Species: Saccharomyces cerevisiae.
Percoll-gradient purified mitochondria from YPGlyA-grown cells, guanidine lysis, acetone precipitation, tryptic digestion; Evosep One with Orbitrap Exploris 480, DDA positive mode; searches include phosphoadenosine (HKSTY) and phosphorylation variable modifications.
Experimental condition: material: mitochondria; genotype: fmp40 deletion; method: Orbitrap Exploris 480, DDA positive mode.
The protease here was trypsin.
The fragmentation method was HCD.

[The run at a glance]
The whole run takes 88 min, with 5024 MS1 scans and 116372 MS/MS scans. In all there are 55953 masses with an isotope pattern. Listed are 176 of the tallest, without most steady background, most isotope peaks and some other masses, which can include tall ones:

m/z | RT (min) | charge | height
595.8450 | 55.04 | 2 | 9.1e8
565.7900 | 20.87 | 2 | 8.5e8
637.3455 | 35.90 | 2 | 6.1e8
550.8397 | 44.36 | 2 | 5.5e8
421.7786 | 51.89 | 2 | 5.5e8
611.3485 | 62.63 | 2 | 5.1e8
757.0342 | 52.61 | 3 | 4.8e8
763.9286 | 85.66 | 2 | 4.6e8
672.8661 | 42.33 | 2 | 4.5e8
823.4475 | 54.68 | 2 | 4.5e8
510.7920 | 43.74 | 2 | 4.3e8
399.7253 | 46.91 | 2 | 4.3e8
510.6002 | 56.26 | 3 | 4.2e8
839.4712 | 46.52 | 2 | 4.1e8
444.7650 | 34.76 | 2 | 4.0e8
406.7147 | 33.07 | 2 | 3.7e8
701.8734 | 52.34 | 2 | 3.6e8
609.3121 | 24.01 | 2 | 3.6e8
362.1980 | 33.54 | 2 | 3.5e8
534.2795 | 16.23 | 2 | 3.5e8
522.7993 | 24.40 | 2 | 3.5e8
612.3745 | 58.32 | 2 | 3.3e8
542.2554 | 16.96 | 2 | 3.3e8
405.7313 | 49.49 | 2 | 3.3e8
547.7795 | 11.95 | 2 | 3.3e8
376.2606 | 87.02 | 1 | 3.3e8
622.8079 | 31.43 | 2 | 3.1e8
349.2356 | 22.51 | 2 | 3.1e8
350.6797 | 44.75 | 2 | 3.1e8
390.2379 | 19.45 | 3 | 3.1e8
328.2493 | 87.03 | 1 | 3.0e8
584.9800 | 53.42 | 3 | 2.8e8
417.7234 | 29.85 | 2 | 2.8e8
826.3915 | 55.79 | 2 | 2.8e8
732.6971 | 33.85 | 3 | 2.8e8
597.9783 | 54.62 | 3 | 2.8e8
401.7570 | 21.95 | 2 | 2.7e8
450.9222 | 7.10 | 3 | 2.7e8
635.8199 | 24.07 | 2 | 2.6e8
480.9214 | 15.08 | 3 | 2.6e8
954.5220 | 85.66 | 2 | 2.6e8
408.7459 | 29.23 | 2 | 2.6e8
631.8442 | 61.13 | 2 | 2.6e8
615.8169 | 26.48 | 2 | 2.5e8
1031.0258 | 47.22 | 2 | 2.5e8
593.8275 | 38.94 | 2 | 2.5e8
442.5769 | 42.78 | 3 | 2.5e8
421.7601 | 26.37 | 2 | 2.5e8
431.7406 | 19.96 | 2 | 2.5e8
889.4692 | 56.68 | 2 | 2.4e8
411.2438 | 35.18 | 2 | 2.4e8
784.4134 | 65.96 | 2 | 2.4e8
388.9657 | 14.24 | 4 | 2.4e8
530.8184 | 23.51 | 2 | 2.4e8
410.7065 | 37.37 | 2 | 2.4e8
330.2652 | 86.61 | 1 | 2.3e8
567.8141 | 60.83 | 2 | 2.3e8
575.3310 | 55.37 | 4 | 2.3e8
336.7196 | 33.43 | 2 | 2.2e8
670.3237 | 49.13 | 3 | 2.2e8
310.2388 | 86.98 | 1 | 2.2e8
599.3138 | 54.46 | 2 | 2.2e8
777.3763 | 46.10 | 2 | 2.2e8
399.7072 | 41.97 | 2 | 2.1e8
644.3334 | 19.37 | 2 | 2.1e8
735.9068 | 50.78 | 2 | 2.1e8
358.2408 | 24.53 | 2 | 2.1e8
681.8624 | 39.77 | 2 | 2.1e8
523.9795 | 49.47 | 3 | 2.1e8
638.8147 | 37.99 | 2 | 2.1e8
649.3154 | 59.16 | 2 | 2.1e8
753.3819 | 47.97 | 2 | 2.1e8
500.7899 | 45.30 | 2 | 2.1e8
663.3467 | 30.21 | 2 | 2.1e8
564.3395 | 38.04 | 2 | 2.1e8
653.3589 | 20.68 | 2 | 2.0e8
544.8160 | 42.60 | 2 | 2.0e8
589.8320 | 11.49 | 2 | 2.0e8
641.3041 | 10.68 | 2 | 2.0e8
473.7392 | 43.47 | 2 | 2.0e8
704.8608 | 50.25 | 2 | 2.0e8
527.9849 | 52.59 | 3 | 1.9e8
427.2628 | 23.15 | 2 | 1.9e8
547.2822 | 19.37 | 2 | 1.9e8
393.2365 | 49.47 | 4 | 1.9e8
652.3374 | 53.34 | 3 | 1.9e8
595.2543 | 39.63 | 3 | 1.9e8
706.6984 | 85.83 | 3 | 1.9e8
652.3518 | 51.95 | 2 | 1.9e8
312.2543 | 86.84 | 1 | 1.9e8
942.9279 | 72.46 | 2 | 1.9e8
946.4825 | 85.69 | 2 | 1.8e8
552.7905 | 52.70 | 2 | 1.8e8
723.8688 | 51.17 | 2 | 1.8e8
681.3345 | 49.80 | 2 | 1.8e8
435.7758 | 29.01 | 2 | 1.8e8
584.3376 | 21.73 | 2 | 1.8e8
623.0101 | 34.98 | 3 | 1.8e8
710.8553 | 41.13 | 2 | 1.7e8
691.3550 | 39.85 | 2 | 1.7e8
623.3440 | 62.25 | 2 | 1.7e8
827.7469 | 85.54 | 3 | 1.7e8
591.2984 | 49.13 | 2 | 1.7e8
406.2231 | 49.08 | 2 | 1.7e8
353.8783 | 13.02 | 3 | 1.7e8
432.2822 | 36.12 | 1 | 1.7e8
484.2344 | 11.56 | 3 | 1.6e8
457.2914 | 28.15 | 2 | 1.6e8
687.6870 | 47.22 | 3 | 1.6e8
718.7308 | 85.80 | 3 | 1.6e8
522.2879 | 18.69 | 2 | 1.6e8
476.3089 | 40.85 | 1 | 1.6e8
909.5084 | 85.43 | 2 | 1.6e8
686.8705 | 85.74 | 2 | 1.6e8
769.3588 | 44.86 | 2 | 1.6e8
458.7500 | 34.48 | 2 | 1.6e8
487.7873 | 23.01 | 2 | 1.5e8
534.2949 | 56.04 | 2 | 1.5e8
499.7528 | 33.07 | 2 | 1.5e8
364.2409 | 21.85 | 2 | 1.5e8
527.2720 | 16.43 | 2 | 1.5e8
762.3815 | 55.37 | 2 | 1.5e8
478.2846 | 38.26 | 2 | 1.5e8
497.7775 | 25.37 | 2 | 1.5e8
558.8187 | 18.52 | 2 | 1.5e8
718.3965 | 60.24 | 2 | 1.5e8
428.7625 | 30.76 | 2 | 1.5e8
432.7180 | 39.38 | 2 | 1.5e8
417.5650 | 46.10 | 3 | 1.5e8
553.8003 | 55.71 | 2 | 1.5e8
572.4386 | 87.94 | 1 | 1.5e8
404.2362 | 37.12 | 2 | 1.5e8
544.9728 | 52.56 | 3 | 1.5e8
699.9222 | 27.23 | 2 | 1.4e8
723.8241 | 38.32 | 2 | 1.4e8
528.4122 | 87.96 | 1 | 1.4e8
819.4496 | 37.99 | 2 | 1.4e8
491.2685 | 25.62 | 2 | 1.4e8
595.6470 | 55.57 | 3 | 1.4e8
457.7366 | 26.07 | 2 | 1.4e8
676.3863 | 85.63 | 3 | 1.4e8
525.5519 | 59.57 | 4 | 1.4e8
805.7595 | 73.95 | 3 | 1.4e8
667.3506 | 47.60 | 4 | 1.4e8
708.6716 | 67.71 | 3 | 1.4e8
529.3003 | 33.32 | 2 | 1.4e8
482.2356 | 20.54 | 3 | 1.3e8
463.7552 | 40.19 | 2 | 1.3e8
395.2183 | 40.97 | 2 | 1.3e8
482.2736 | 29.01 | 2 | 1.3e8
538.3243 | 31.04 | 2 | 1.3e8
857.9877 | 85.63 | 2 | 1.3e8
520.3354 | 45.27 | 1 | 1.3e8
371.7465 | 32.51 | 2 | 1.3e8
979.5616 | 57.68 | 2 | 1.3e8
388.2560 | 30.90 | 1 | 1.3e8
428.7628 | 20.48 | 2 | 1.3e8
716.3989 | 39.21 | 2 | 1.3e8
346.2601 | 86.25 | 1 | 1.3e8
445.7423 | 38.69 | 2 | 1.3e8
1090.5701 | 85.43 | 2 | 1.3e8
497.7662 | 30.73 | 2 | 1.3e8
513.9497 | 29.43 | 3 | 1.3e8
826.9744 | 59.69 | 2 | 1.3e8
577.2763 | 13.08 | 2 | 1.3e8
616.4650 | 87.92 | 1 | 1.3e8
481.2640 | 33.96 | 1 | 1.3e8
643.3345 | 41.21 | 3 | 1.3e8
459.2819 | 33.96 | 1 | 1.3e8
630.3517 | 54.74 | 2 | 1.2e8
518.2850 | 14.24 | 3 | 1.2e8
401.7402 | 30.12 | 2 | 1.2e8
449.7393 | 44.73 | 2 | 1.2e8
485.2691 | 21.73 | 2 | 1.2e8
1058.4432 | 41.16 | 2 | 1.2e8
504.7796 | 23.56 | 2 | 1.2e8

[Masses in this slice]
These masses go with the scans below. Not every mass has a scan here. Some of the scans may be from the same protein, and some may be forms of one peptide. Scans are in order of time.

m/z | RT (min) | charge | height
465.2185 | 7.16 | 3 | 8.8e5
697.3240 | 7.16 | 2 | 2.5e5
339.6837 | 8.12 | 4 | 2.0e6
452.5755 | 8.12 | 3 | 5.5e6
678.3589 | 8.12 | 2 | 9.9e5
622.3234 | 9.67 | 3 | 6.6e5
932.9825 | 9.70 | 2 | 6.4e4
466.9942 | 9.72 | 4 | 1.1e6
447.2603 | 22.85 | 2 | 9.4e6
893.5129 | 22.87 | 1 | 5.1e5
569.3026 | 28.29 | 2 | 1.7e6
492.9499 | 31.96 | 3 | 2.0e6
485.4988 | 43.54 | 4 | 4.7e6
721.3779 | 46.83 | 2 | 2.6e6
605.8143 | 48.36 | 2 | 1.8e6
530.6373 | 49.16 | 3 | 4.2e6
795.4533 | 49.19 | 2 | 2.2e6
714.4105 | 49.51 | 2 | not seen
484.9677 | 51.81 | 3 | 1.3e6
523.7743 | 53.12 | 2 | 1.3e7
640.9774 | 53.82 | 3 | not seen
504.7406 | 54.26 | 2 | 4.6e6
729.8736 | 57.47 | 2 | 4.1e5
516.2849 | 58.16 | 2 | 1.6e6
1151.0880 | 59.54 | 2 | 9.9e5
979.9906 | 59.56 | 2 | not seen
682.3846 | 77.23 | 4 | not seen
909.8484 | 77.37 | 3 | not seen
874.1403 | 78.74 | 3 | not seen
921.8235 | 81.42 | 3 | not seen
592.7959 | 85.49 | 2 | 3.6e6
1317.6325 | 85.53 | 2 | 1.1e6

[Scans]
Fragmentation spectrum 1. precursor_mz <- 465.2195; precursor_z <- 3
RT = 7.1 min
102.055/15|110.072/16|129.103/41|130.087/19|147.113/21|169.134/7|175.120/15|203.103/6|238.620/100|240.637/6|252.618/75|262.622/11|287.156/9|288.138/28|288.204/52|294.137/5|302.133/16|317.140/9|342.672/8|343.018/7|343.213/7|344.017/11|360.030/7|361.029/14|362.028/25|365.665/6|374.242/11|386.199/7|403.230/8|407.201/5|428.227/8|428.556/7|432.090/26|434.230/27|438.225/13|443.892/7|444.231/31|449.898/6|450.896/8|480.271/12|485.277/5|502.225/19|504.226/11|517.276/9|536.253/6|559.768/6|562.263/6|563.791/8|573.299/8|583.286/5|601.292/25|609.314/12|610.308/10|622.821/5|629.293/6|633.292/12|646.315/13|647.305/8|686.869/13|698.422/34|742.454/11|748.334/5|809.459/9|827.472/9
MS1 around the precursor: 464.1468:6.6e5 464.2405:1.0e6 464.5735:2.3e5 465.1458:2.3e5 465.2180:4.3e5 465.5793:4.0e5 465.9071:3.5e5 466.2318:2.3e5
Top candidate: TERDVM[Oxidation]ENDIR - 0.99
Protein: Tyrosine--tRNA ligase, mitochondrial (MSY1, P48527)
Annotation: 175.120 = y1 | 288.204 = y2 | 403.230 = y3 | 517.276 = y4 | 646.315 = y5 | 504.226 = y8^2+ | 502.225 = b4 | 601.292 = b5 | 748.334 = b6 | 386.199 = y3-NH3 | 629.293 = y5-NH3 | 583.286 = b5-H2O | 365.665 = b6-H2O^2+ | 203.103 = a2 | 573.299 = a5 | 102.055 = immonium E

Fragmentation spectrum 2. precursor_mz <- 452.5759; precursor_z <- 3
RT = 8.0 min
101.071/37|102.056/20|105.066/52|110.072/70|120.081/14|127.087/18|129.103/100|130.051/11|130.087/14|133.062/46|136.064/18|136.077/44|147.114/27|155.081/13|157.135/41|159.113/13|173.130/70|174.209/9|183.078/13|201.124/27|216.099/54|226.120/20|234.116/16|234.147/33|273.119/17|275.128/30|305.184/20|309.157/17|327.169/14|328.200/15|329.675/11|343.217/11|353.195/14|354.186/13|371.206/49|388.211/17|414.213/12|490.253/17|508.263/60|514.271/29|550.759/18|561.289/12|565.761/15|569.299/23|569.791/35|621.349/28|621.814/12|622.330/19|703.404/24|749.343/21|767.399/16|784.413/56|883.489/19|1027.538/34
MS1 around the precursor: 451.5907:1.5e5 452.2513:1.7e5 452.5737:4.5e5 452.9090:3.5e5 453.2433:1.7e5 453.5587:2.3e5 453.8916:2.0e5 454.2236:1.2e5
Top candidate: LSQGSVYLHHSK - 0.99
Protein: Tyrosine--tRNA ligase, mitochondrial (MSY1, P48527)
Annotation: 147.114 = y1 | 234.147 = y2 | 371.206 = y3 | 508.263 = y4 | 621.349 = y5 | 784.413 = y6 | 883.489 = y7 | 1027.538 = y9 | 514.271 = y9^2+ | 621.814 = y11^2+ | 201.124 = b2 | 129.103 = y1-H2O | 130.087 = y1-NH3 | 353.195 = y3-H2O | 490.253 = y4-H2O | 569.299 = y10-H2O^2+ | 569.791 = y10-NH3^2+ | 173.130 = a2 | 216.099 = SQ internal | 273.119 = SQG internal | 275.128 = HH internal | 388.211 = LHH internal | 414.213 = YLH internal | 101.071 = immonium Q | 110.072 = immonium H | 136.077 = immonium Y

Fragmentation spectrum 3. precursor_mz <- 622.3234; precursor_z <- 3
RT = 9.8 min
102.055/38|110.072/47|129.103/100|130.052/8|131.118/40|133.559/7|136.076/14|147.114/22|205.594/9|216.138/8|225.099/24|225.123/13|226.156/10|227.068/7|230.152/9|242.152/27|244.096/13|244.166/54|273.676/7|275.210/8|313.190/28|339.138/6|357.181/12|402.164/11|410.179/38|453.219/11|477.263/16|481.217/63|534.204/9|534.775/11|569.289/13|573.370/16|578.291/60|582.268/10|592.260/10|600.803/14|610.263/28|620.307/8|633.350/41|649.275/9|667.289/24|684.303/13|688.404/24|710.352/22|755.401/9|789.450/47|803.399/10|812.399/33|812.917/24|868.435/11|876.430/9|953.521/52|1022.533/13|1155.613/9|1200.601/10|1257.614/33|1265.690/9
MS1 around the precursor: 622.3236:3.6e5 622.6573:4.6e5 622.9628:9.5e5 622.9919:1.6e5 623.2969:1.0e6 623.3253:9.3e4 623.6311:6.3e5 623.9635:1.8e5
Top candidate: LQDQDPSKPGYYTKPK - 0.90
Protein: Genetic interactor of prohibitins 3, mitochondrial (GEP3, Q08622)
Annotation: 147.114 = y1 | 244.166 = y2 | 953.521 = y8 | 477.263 = y8^2+ | 1265.690 = y11 | 633.350 = y11^2+ | 812.399 = y14^2+ | 876.430 = y15^2+ | 242.152 = b2 | 357.181 = b3 | 129.103 = y1-H2O | 226.156 = y2-H2O | 803.399 = y14-H2O^2+ | 225.123 = b2-NH3 | 313.190 = PSK internal | 710.352 = PGYYTK internal | 136.076 = immonium Y

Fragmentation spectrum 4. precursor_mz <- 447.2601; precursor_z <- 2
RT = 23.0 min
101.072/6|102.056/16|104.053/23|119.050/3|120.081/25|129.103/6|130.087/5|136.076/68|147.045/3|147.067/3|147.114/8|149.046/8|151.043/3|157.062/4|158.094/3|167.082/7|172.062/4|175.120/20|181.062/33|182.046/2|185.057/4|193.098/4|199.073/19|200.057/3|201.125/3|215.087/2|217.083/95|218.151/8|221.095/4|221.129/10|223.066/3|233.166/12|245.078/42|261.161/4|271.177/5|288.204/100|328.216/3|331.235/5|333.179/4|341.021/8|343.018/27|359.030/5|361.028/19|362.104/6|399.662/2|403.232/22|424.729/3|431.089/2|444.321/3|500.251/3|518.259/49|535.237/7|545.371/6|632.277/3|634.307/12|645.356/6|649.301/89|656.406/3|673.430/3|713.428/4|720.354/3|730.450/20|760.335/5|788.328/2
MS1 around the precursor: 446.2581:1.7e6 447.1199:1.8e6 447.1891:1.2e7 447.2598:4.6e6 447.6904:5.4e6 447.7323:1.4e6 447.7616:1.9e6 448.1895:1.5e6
Top candidate: YGQTLLAK - 0.99
Protein: Tyrosine--tRNA ligase, mitochondrial (MSY1, P48527)
Annotation: 147.114 = y1 | 218.151 = y2 | 331.235 = y3 | 444.321 = y4 | 545.371 = y5 | 673.430 = y6 | 730.450 = y7 | 221.095 = b2 | 129.103 = y1-H2O | 130.087 = y1-NH3 | 201.125 = y2-NH3 | 656.406 = y6-NH3 | 328.216 = y6-H2O^2+ | 713.428 = y7-NH3 | 193.098 = a2 | 101.072 = immonium Q | 136.076 = immonium Y

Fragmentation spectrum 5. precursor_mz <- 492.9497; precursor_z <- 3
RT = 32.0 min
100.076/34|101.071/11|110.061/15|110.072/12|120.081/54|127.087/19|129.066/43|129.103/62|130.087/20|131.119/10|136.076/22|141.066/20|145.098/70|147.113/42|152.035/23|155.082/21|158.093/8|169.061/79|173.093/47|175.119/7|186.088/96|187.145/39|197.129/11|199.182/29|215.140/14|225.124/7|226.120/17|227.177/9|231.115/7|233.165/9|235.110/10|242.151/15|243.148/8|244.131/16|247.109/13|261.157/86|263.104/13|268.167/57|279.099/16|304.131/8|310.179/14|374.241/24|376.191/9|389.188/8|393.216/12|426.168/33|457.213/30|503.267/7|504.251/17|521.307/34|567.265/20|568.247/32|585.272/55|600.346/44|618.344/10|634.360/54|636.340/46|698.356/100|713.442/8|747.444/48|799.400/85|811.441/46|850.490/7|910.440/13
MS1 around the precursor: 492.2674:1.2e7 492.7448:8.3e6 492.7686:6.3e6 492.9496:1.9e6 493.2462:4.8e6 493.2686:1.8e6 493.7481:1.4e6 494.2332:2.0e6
Top candidate: IQAAGVSHIPNLTR - 0.90
Protein: Genetic interactor of prohibitins 3, mitochondrial (GEP3, Q08622)
Annotation: 175.119 = y1 | 600.346 = y5 | 713.442 = y6 | 850.490 = y7 | 618.344 = y12^2+ | 242.151 = b2 | 158.093 = y1-NH3 | 243.148 = y4-H2O^2+ | 225.124 = b2-NH3 | 101.071 = immonium Q | 110.072 = immonium H
Probable second peptide in the scan: GQYDFINK, charge 2, m/z 492.74; its peaks: 147.113 = y1 | 186.088 = b2 | 261.157 = y2 | 374.241 = y3 | 521.307 = y4 | 636.340 = y5 | 799.400 = y6

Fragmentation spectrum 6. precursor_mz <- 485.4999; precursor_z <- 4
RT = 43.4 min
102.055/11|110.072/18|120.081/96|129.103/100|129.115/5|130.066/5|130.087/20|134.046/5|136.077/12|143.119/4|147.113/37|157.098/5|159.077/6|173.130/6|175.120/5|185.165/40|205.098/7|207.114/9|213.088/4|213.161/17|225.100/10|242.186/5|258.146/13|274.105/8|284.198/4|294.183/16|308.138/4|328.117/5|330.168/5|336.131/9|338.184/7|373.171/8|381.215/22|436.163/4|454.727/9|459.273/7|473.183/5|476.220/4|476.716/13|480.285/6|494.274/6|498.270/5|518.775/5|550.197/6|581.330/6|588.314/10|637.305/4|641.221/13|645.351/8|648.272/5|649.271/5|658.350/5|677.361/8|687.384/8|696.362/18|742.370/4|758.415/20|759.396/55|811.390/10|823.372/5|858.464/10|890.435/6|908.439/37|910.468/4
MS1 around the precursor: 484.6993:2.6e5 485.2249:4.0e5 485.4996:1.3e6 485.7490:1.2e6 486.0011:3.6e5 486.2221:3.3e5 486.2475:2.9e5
Top candidate: unassigned

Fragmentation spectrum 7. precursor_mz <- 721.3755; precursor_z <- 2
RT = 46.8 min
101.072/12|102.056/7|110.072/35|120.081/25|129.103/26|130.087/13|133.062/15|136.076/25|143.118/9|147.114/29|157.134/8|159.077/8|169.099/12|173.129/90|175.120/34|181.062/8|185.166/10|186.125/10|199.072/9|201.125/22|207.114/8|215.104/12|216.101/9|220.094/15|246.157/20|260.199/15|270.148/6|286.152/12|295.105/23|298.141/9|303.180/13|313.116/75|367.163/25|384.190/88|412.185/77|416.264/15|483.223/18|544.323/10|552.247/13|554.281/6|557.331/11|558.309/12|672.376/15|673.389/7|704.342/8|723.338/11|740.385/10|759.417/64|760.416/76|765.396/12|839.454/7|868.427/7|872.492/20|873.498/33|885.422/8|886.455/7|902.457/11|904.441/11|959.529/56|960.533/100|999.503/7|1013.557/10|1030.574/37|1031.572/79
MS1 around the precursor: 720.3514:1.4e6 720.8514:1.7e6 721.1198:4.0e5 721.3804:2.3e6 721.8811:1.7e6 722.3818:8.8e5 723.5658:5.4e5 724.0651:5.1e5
Top candidate: [Gln->pyro-Glu]-QSNVASISQQLQR - 0.99
Protein: Tyrosine--tRNA ligase, mitochondrial (MSY1, P48527)
Annotation: 175.120 = y1 | 303.180 = y2 | 416.264 = y3 | 544.323 = y4 | 672.376 = y5 | 759.417 = y6 | 872.492 = y7 | 959.529 = y8 | 1030.574 = y9 | 199.072 = b2 | 313.116 = b3 | 412.185 = b4 | 483.223 = b5 | 286.152 = y2-NH3 | 1013.557 = y9-NH3 | 181.062 = b2-H2O | 295.105 = b3-H2O | 552.247 = b6-H2O | 384.190 = a4 | 101.072 = immonium Q

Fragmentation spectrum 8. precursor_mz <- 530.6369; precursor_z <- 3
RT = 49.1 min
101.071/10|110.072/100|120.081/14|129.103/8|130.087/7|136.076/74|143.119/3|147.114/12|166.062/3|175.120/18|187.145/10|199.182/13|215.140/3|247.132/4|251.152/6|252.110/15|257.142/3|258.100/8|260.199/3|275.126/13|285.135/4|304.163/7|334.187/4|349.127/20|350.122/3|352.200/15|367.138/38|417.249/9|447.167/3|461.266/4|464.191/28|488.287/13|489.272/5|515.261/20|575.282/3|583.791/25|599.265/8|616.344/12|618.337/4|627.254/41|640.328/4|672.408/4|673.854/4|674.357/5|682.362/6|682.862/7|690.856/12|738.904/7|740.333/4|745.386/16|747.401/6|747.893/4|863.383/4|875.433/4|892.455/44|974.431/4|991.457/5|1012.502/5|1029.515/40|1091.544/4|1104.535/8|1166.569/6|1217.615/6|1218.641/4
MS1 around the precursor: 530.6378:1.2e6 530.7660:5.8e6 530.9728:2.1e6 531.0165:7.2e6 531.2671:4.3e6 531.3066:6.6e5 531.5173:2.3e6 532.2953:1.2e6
Top candidate: ILQYADREIDLIK - 0.99
Protein: Tyrosine--tRNA ligase, mitochondrial (MSY1, P48527)
Annotation: 147.114 = y1 | 260.199 = y2 | 187.145 = y3^2+ | 618.337 = y10^2+ | 682.362 = y11^2+ | 738.904 = y12^2+ | 1217.615 = b10 | 129.103 = y1-H2O | 130.087 = y1-NH3 | 1218.641 = y10-NH3 | 673.854 = y11-NH3^2+ | 199.182 = a2 | 101.071 = immonium Q | 136.076 = immonium Y | 674.357 = y11-NH3^2+ iso1 | 682.862 = y11^2+ iso1
Probable second peptide in the scan: HNDPYITIHHFEQAIER, charge 4, m/z 530.76; its peaks: 175.120 = y1 | 252.110 = b2 | 304.163 = y2 | 367.138 = b3 | 417.249 = y3 | 464.191 = b4 | 488.287 = y4 | 616.344 = y5 | 627.254 = b5 | 740.333 = b6 | 745.386 = y6 | 892.455 = y7 | 1029.515 = y8 | 1166.569 = y9

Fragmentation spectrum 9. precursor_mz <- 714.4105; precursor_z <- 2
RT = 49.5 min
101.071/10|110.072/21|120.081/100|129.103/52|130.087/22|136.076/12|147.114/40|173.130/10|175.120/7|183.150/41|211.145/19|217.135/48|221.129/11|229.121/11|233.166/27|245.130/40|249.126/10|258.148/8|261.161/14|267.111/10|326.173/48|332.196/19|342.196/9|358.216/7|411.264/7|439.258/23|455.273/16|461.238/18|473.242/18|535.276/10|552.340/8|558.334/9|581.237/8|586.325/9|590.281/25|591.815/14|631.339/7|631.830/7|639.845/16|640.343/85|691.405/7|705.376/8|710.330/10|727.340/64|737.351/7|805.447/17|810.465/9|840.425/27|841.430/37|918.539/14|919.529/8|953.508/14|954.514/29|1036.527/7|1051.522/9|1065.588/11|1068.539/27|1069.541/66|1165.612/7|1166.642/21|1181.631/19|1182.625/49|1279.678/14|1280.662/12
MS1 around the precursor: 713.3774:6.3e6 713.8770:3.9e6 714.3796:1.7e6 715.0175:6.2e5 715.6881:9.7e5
Top candidate: IFTFLNSSEIKK selected as M+1 - 0.80 / another sequence or form - 0.20
Protein: Tyrosine--tRNA ligase, mitochondrial (MSY1, P48527), if the peptide is right
Annotation: 147.114 = y1 | 691.405 = y6 | 805.447 = y7 | 918.539 = y8 | 1065.588 = y9 | 1166.642 = y10 | 261.161 = b2 | 129.103 = y1-H2O | 130.087 = y1-NH3 | 233.166 = a2 | 120.081 = immonium F

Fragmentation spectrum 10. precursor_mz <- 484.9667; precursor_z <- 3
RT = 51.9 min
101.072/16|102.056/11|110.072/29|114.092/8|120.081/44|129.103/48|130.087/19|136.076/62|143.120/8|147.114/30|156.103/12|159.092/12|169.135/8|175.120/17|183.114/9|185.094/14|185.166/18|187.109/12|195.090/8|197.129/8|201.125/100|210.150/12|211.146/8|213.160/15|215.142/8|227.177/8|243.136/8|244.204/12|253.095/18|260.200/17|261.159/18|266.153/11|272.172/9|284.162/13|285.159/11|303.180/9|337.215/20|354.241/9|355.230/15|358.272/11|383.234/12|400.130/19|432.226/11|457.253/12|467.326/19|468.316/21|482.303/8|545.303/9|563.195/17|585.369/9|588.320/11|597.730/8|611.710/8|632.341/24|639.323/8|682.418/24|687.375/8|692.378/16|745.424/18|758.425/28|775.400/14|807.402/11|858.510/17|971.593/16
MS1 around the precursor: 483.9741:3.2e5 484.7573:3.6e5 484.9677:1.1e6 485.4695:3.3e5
Top candidate: VPSVVLLLNDQKK - 0.99
Protein: Cytochrome B translational activator CBS2 (CBS2, P14905)
Annotation: 147.114 = y1 | 632.341 = y5 | 745.424 = y6 | 858.510 = y7 | 971.593 = y8 | 585.369 = y10^2+ | 197.129 = b2 | 284.162 = b3 | 383.234 = b4 | 482.303 = b5 | 129.103 = y1-H2O | 130.087 = y1-NH3 | 266.153 = b3-H2O | 169.135 = a2 | 101.072 = immonium Q

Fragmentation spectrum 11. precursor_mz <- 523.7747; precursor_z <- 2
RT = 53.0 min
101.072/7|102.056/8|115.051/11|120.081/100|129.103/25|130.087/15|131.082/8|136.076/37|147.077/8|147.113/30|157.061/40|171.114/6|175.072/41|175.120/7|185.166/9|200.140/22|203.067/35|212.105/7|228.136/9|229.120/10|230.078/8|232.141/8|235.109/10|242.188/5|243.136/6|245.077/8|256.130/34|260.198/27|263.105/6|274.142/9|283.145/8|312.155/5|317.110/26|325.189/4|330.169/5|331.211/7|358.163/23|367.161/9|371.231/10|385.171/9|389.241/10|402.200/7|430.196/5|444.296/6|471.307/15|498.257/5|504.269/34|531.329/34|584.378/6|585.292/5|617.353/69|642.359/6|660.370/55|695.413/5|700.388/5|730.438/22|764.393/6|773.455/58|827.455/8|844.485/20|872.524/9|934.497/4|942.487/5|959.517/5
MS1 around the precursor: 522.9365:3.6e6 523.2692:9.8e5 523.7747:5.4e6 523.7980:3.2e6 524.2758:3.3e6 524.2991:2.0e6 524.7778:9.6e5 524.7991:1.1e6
Top candidate: SDNILDELK - 0.99
Protein: Tyrosine--tRNA ligase, mitochondrial (MSY1, P48527)
Annotation: 147.113 = y1 | 260.198 = y2 | 389.241 = y3 | 504.269 = y4 | 617.353 = y5 | 730.438 = y6 | 844.485 = y7 | 959.517 = y8 | 203.067 = b2 | 317.110 = b3 | 430.196 = b4 | 129.103 = y1-H2O | 130.087 = y1-NH3 | 242.188 = y2-H2O | 371.231 = y3-H2O | 827.455 = y7-NH3 | 942.487 = y8-NH3 | 175.072 = a2 | 402.200 = a4 | 358.163 = LDE internal | 102.056 = immonium E
Probable second peptide in the scan: SSVLESIVGR, charge 2, m/z 523.80; its peaks: 175.120 = y1 | 232.141 = y2 | 274.142 = b3 | 331.211 = y3 | 444.296 = y4 | 531.329 = y5 | 660.370 = y6 | 773.455 = y7 | 872.524 = y8

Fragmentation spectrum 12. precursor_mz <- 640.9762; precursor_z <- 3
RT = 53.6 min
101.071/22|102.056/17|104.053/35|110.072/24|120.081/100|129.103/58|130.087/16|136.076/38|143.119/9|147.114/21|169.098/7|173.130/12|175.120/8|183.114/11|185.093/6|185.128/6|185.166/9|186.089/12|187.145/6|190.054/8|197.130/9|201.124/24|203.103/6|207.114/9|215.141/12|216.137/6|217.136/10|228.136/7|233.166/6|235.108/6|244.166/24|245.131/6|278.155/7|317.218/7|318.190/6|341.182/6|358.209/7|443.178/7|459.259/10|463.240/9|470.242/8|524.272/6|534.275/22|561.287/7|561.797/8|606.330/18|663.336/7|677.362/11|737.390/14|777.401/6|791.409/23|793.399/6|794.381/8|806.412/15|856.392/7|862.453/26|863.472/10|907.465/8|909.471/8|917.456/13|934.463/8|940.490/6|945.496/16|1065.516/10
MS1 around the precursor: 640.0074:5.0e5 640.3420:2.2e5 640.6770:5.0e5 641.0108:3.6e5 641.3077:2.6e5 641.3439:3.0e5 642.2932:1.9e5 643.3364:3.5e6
Top candidate: INSPSEEVMQEAFTNPK - 0.99
Protein: Genetic interactor of prohibitins 3, mitochondrial (GEP3, Q08622)
Annotation: 147.114 = y1 | 244.166 = y2 | 358.209 = y3 | 459.259 = y4 | 606.330 = y5 | 677.362 = y6 | 806.412 = y7 | 934.463 = y8 | 1065.516 = y9 | 228.136 = b2 | 856.392 = b8 | 129.103 = y1-H2O | 130.087 = y1-NH3 | 341.182 = y3-NH3 | 917.456 = y8-NH3 | 443.178 = PSEE internal | 101.071 = immonium Q | 102.056 = immonium E | 104.053 = immonium M | 120.081 = immonium F

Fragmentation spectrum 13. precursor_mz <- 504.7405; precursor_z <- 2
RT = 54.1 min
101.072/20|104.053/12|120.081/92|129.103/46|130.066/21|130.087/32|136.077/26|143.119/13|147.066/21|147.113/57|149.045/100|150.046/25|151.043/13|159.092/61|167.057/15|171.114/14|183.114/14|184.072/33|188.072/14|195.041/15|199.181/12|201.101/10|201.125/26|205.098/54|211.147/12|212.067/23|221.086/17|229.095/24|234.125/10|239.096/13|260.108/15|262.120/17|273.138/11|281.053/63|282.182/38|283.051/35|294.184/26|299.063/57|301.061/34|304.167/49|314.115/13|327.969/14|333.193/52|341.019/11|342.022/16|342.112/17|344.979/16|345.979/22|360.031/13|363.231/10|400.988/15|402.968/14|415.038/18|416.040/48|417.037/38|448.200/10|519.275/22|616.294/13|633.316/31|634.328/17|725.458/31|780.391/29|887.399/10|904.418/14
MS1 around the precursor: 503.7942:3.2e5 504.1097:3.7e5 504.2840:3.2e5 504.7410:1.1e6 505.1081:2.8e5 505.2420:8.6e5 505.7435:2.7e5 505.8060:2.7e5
Top candidate: NNFNWWK - 0.99
Protein: Tyrosine--tRNA ligase, mitochondrial (MSY1, P48527)
Annotation: 147.113 = y1 | 333.193 = y2 | 519.275 = y3 | 633.316 = y4 | 780.391 = y5 | 229.095 = b2 | 129.103 = y1-H2O | 130.087 = y1-NH3 | 616.294 = y4-NH3 | 212.067 = b2-NH3 | 201.101 = a2 | 448.200 = FNW internal | 120.081 = immonium F | 159.092 = immonium W

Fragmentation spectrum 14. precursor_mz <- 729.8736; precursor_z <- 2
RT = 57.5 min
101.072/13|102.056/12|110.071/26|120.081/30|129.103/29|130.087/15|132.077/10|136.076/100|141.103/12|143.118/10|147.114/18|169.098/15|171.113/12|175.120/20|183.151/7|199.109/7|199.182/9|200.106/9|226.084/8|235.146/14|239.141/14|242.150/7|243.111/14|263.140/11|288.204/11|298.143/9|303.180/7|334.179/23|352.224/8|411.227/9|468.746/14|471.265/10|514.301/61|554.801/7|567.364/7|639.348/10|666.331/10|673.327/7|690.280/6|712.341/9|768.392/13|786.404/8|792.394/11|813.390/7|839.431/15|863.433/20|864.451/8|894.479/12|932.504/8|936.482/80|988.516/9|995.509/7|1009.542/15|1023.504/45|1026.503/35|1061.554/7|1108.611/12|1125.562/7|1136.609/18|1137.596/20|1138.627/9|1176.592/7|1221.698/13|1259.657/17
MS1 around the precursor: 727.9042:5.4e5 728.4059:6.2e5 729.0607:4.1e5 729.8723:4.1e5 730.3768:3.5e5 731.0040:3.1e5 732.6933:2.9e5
Top candidate: GLYVYAYDPELR - 0.99
Protein: Uncharacterized protein YPL245W (YPL245W, Q12179)
Annotation: 175.120 = y1 | 288.204 = y2 | 514.301 = y4 | 792.394 = y6 | 863.433 = y7 | 1026.503 = y8 | 1125.562 = y9 | 171.113 = b2 | 334.179 = b3 | 143.118 = a2 | 102.056 = immonium E | 136.076 = immonium Y
Probable second peptide in the scan: LSRPLPDDEIIPAELYSTR, charge 3, m/z 729.06; its peaks: 567.364 = b5 | 639.348 = y5 | 768.392 = y6 | 839.431 = y7 | 894.479 = b8 | 936.482 = y8 | 1136.609 = b10

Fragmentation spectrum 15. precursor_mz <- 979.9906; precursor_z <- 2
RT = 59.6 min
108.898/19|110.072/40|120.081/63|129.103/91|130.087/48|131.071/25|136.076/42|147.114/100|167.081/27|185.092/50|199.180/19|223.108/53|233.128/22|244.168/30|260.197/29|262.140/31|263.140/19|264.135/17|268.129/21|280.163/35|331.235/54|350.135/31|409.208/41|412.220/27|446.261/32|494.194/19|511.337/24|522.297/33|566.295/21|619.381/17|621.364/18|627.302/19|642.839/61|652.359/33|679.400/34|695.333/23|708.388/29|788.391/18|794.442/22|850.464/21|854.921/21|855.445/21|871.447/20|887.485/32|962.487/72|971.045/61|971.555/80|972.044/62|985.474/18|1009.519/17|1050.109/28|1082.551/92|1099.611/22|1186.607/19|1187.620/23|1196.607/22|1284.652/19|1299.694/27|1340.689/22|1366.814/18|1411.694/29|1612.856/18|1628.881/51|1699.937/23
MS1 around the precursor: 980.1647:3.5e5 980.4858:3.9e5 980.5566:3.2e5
Top candidate: SYPSLNTNPNYSVIFDK - 0.90
Protein: Cytochrome B translational activator CBS2 (CBS2, P14905)
Annotation: 147.114 = y1 | 262.140 = y2 | 409.208 = y3 | 522.297 = y4 | 621.364 = y5 | 708.388 = y6 | 871.447 = y7 | 1082.551 = y9 | 1196.607 = y10 | 1411.694 = y12 | 854.921 = y15^2+ | 129.103 = y1-H2O | 130.087 = y1-NH3 | 223.108 = a2 | 412.220 = PSLN internal | 120.081 = immonium F | 136.076 = immonium Y

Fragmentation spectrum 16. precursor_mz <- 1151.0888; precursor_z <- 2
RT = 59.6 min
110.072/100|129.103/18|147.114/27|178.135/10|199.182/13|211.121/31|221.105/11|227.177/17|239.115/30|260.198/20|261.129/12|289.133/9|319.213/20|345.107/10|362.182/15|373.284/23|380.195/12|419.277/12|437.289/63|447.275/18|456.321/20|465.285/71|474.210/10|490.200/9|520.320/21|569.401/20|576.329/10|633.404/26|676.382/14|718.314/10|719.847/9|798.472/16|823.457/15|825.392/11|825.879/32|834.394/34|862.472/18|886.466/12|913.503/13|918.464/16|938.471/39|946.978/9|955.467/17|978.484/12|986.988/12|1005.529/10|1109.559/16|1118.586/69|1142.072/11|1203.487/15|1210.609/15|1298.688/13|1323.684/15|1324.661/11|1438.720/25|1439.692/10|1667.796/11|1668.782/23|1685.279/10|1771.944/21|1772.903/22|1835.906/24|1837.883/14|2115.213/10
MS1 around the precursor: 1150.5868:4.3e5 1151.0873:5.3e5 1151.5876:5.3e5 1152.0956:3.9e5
Top candidate: unassigned

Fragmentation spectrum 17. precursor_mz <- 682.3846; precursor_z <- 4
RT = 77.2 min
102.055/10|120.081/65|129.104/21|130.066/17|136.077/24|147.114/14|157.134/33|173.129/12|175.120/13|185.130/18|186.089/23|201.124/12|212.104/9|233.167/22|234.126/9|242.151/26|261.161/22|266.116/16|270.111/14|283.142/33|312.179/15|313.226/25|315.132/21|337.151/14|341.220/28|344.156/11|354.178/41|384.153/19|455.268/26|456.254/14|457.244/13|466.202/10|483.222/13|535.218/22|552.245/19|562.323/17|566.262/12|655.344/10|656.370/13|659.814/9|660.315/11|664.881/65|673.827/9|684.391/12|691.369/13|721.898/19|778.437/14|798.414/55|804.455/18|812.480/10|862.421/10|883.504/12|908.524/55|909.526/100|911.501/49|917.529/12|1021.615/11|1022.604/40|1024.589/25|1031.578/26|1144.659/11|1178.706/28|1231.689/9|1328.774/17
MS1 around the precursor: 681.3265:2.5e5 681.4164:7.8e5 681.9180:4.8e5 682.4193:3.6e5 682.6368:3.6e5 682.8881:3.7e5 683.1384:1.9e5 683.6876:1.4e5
Top candidate: SLRPETNILFLNPSLNLLEHLHR - 0.99
Protein: Cytochrome B translational activator CBS2 (CBS2, P14905)
Annotation: 175.120 = y1 | 312.179 = y2 | 562.323 = y4 | 691.369 = y5 | 804.455 = y6 | 917.529 = y7 | 1031.578 = y8 | 1144.659 = y9 | 1231.689 = y10 | 664.881 = y11^2+ | 721.898 = y12^2+ | 778.437 = y13^2+ | 908.524 = y15^2+ | 201.124 = b2 | 798.414 = b7 | 911.501 = b8 | 456.254 = b8^2+ | 1024.589 = b9 | 656.370 = y11-NH3^2+ | 173.129 = a2 | 883.504 = a8 | 341.220 = NIL internal | 102.055 = immonium E | 120.081 = immonium F

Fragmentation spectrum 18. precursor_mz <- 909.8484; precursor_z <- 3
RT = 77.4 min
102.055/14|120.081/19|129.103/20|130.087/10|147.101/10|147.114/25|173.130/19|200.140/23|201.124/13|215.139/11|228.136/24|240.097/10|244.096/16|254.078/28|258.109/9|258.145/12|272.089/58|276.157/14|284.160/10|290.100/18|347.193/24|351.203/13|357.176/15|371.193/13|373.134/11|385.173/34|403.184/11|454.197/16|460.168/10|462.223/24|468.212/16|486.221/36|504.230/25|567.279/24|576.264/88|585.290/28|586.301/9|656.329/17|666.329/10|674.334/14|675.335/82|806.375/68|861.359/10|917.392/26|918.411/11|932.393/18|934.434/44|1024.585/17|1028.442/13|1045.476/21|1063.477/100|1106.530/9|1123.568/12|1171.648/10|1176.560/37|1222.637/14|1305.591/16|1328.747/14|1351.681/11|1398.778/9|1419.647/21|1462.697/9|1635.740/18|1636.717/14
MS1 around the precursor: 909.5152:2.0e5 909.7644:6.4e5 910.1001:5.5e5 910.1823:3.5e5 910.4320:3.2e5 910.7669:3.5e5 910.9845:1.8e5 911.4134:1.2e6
Top candidate: SLRPETNILFLNPSLNLLEHLHR selected as M+1 - 0.45 / another sequence or form - 0.55
Protein: Cytochrome B translational activator CBS2 (CBS2, P14905), if the peptide is right
Annotation: 1328.747 = y11 | 201.124 = b2 | 1024.585 = b9 | 1171.648 = b10 | 1398.778 = b12 | 674.334 = y5-NH3 | 173.130 = a2 | 102.055 = immonium E | 120.081 = immonium F | 675.335 = y5-NH3 iso1

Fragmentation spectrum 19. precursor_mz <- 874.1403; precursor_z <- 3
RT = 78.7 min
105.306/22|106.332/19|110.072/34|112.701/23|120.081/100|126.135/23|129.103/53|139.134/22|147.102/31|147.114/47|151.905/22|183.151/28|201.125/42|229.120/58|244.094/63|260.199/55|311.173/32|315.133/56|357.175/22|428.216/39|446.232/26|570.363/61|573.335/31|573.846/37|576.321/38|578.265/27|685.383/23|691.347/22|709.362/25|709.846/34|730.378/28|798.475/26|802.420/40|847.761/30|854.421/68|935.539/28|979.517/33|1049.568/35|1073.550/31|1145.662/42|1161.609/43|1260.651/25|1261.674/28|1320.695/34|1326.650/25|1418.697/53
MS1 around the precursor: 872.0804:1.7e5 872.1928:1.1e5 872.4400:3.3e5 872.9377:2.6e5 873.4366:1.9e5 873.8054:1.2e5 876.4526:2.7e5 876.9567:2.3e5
Top candidate: GSNVM[Oxidation]HIVPFVEFPLHLDPNVLK selected as M+2 - 0.90
Protein: Genetic interactor of prohibitins 3, mitochondrial (GEP3, Q08622)
Annotation: 147.114 = y1 | 260.199 = y2 | 570.363 = y5 | 685.383 = y6 | 798.475 = y7 | 935.539 = y8 | 1145.662 = y10 | 573.335 = y10^2+ | 854.421 = b8 | 1326.650 = b12 | 1073.550 = b19^2+ | 129.103 = y1-H2O | 311.173 = PNV internal | 110.072 = immonium H | 120.081 = immonium F

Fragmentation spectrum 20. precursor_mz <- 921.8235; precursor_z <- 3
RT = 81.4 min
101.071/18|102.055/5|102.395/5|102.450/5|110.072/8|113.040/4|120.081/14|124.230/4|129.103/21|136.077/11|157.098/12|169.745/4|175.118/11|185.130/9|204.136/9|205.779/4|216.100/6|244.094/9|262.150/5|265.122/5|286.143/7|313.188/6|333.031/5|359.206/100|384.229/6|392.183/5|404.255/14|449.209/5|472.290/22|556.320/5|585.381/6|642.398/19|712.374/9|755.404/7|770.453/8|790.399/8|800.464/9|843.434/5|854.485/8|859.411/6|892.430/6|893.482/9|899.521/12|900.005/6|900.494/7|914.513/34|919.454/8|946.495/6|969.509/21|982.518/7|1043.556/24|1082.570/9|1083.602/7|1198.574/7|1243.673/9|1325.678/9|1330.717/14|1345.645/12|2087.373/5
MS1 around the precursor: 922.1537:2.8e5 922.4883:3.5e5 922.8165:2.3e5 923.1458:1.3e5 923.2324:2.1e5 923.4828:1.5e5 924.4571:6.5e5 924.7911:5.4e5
Top candidate: LAQSLNQLNQTNINELN[Deamidated]GFFVSLGK - 0.90
Protein: Cytochrome B translational activator CBS2 (CBS2, P14905)
Annotation: 204.136 = y2 | 404.255 = y4 | 854.485 = y8 | 969.509 = y9 | 1082.570 = y10 | 185.130 = b2 | 313.188 = b3 | 755.404 = b7 | 982.518 = b9 | 1325.678 = b12 | 129.103 = y1-H2O | 101.071 = immonium Q | 102.055 = immonium E | 120.081 = immonium F

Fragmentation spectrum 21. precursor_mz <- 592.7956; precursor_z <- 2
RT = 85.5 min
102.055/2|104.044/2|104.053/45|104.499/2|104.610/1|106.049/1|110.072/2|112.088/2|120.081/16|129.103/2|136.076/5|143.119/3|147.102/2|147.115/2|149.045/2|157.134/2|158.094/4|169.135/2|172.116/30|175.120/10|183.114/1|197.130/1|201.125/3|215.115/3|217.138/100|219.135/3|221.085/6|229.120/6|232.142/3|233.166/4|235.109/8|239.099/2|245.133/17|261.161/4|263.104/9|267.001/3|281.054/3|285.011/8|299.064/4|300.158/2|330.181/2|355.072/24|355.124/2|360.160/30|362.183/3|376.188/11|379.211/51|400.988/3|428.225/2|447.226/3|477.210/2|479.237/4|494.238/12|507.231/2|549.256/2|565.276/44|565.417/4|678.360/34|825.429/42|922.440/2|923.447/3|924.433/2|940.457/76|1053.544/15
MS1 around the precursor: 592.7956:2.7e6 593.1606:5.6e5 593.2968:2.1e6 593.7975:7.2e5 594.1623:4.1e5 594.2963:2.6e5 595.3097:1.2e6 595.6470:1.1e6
Top candidate: MLDFLADFGR - 0.99
Protein: Tyrosine--tRNA ligase, mitochondrial (MSY1, P48527)
Annotation: 175.120 = y1 | 232.142 = y2 | 379.211 = y3 | 494.238 = y4 | 565.276 = y5 | 678.360 = y6 | 825.429 = y7 | 940.457 = y8 | 1053.544 = y9 | 245.133 = b2 | 360.160 = b3 | 507.231 = b4 | 158.094 = y1-NH3 | 215.115 = y2-NH3 | 362.183 = y3-NH3 | 477.210 = y4-NH3 | 922.440 = y8-H2O | 217.138 = a2 | 479.237 = a4 | 201.125 = LD-CO internal | 229.120 = LD internal | 233.166 = FL-CO internal | 235.109 = DF-CO internal | 261.161 = FL internal | 263.104 = DF internal | 300.158 = LAD internal | 376.188 = LDF internal | 447.226 = DFLA internal | 104.053 = immonium M | 112.088 = immonium R-NH3 | 120.081 = immonium F | 923.447 = y8-H2O iso1

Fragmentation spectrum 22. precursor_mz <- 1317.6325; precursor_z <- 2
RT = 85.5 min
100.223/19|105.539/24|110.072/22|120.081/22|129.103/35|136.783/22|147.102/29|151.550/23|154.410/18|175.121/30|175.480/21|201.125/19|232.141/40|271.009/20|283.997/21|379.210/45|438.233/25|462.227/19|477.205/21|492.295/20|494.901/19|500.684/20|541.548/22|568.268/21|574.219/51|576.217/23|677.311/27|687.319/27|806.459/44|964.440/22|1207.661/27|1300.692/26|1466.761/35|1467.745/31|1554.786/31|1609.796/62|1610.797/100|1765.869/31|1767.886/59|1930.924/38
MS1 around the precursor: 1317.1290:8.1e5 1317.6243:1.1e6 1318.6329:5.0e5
Top candidate: EVTDM[Oxidation]LYGVGSGSDSEALSNIIFGR selected as M+1 - 0.90
Protein: Tyrosine--tRNA ligase, mitochondrial (MSY1, P48527)
Annotation: 175.121 = y1 | 232.141 = y2 | 379.210 = y3 | 492.295 = y4 | 806.459 = y7 | 1609.796 = y16 | 1765.869 = y18 | 574.219 = b5-H2O | 201.125 = a2 | 477.205 = TDM[Oxidation]L internal | 120.081 = immonium F | 1610.797 = y16 iso1

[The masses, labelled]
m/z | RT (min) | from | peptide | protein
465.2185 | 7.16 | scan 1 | TERDVM[Oxidation]ENDIR | MSY1
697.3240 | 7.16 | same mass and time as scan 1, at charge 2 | TERDVM[Oxidation]ENDIR | MSY1
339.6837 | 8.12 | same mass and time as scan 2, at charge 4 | LSQGSVYLHHSK | MSY1
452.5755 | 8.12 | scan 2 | LSQGSVYLHHSK | MSY1
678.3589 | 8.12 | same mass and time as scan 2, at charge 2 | LSQGSVYLHHSK | MSY1
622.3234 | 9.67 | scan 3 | LQDQDPSKPGYYTKPK | GEP3
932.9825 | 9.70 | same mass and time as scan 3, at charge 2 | LQDQDPSKPGYYTKPK | GEP3
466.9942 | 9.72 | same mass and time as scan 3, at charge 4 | LQDQDPSKPGYYTKPK | GEP3
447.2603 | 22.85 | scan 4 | YGQTLLAK | MSY1
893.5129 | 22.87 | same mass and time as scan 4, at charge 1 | YGQTLLAK | MSY1
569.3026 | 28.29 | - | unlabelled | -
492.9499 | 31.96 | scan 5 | IQAAGVSHIPNLTR | GEP3
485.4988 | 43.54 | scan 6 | unlabelled | -
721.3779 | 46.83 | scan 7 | [Gln->pyro-Glu]-QSNVASISQQLQR | MSY1
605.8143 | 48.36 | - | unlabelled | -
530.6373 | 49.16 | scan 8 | ILQYADREIDLIK | MSY1
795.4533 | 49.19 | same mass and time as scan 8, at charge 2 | ILQYADREIDLIK | MSY1
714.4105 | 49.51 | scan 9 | IFTFLNSSEIKK selected as M+1 (uncertain) | MSY1, if the peptide is right
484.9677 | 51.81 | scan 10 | VPSVVLLLNDQKK | CBS2
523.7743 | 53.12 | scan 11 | SDNILDELK | MSY1
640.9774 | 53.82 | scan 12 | INSPSEEVMQEAFTNPK | GEP3
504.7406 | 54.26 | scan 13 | NNFNWWK | MSY1
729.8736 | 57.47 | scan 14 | GLYVYAYDPELR | YPL245W
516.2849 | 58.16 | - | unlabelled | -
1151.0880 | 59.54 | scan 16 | unlabelled | -
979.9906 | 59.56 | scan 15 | SYPSLNTNPNYSVIFDK | CBS2
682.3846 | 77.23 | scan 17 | SLRPETNILFLNPSLNLLEHLHR | CBS2
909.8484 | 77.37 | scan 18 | SLRPETNILFLNPSLNLLEHLHR selected as M+1 (only a guess) | CBS2, if the peptide is right
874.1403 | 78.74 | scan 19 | GSNVM[Oxidation]HIVPFVEFPLHLDPNVLK selected as M+2 | GEP3
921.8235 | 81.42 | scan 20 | LAQSLNQLNQTNINELN[Deamidated]GFFVSLGK | CBS2
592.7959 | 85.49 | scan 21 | MLDFLADFGR | MSY1
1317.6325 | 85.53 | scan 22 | EVTDM[Oxidation]LYGVGSGSDSEALSNIIFGR selected as M+1 | MSY1

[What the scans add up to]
- Scans 1, 2, 4, 7, 8, 11, 13, 21 and 22: 9 peptides of Tyrosine--tRNA ligase, mitochondrial (MSY1, P48527). These scans cover residues 53-61, 139-162, 190-196, 200-209, 366-398, 417-429 and 446-457 of its 492 residues. Scan 9 may belong here too.
- Scans 3, 5, 12 and 19: 4 peptides of Genetic interactor of prohibitins 3, mitochondrial (GEP3, Q08622). These scans cover residues 31-46, 126-148, 250-266 and 271-284 of its 556 residues.
- Scans 10, 15, 17 and 20: 4 peptides of Cytochrome B translational activator CBS2 (CBS2, P14905). These scans cover residues 33-45, 112-134, 295-311 and 332-356 of its 389 residues. Scan 18 may belong here too.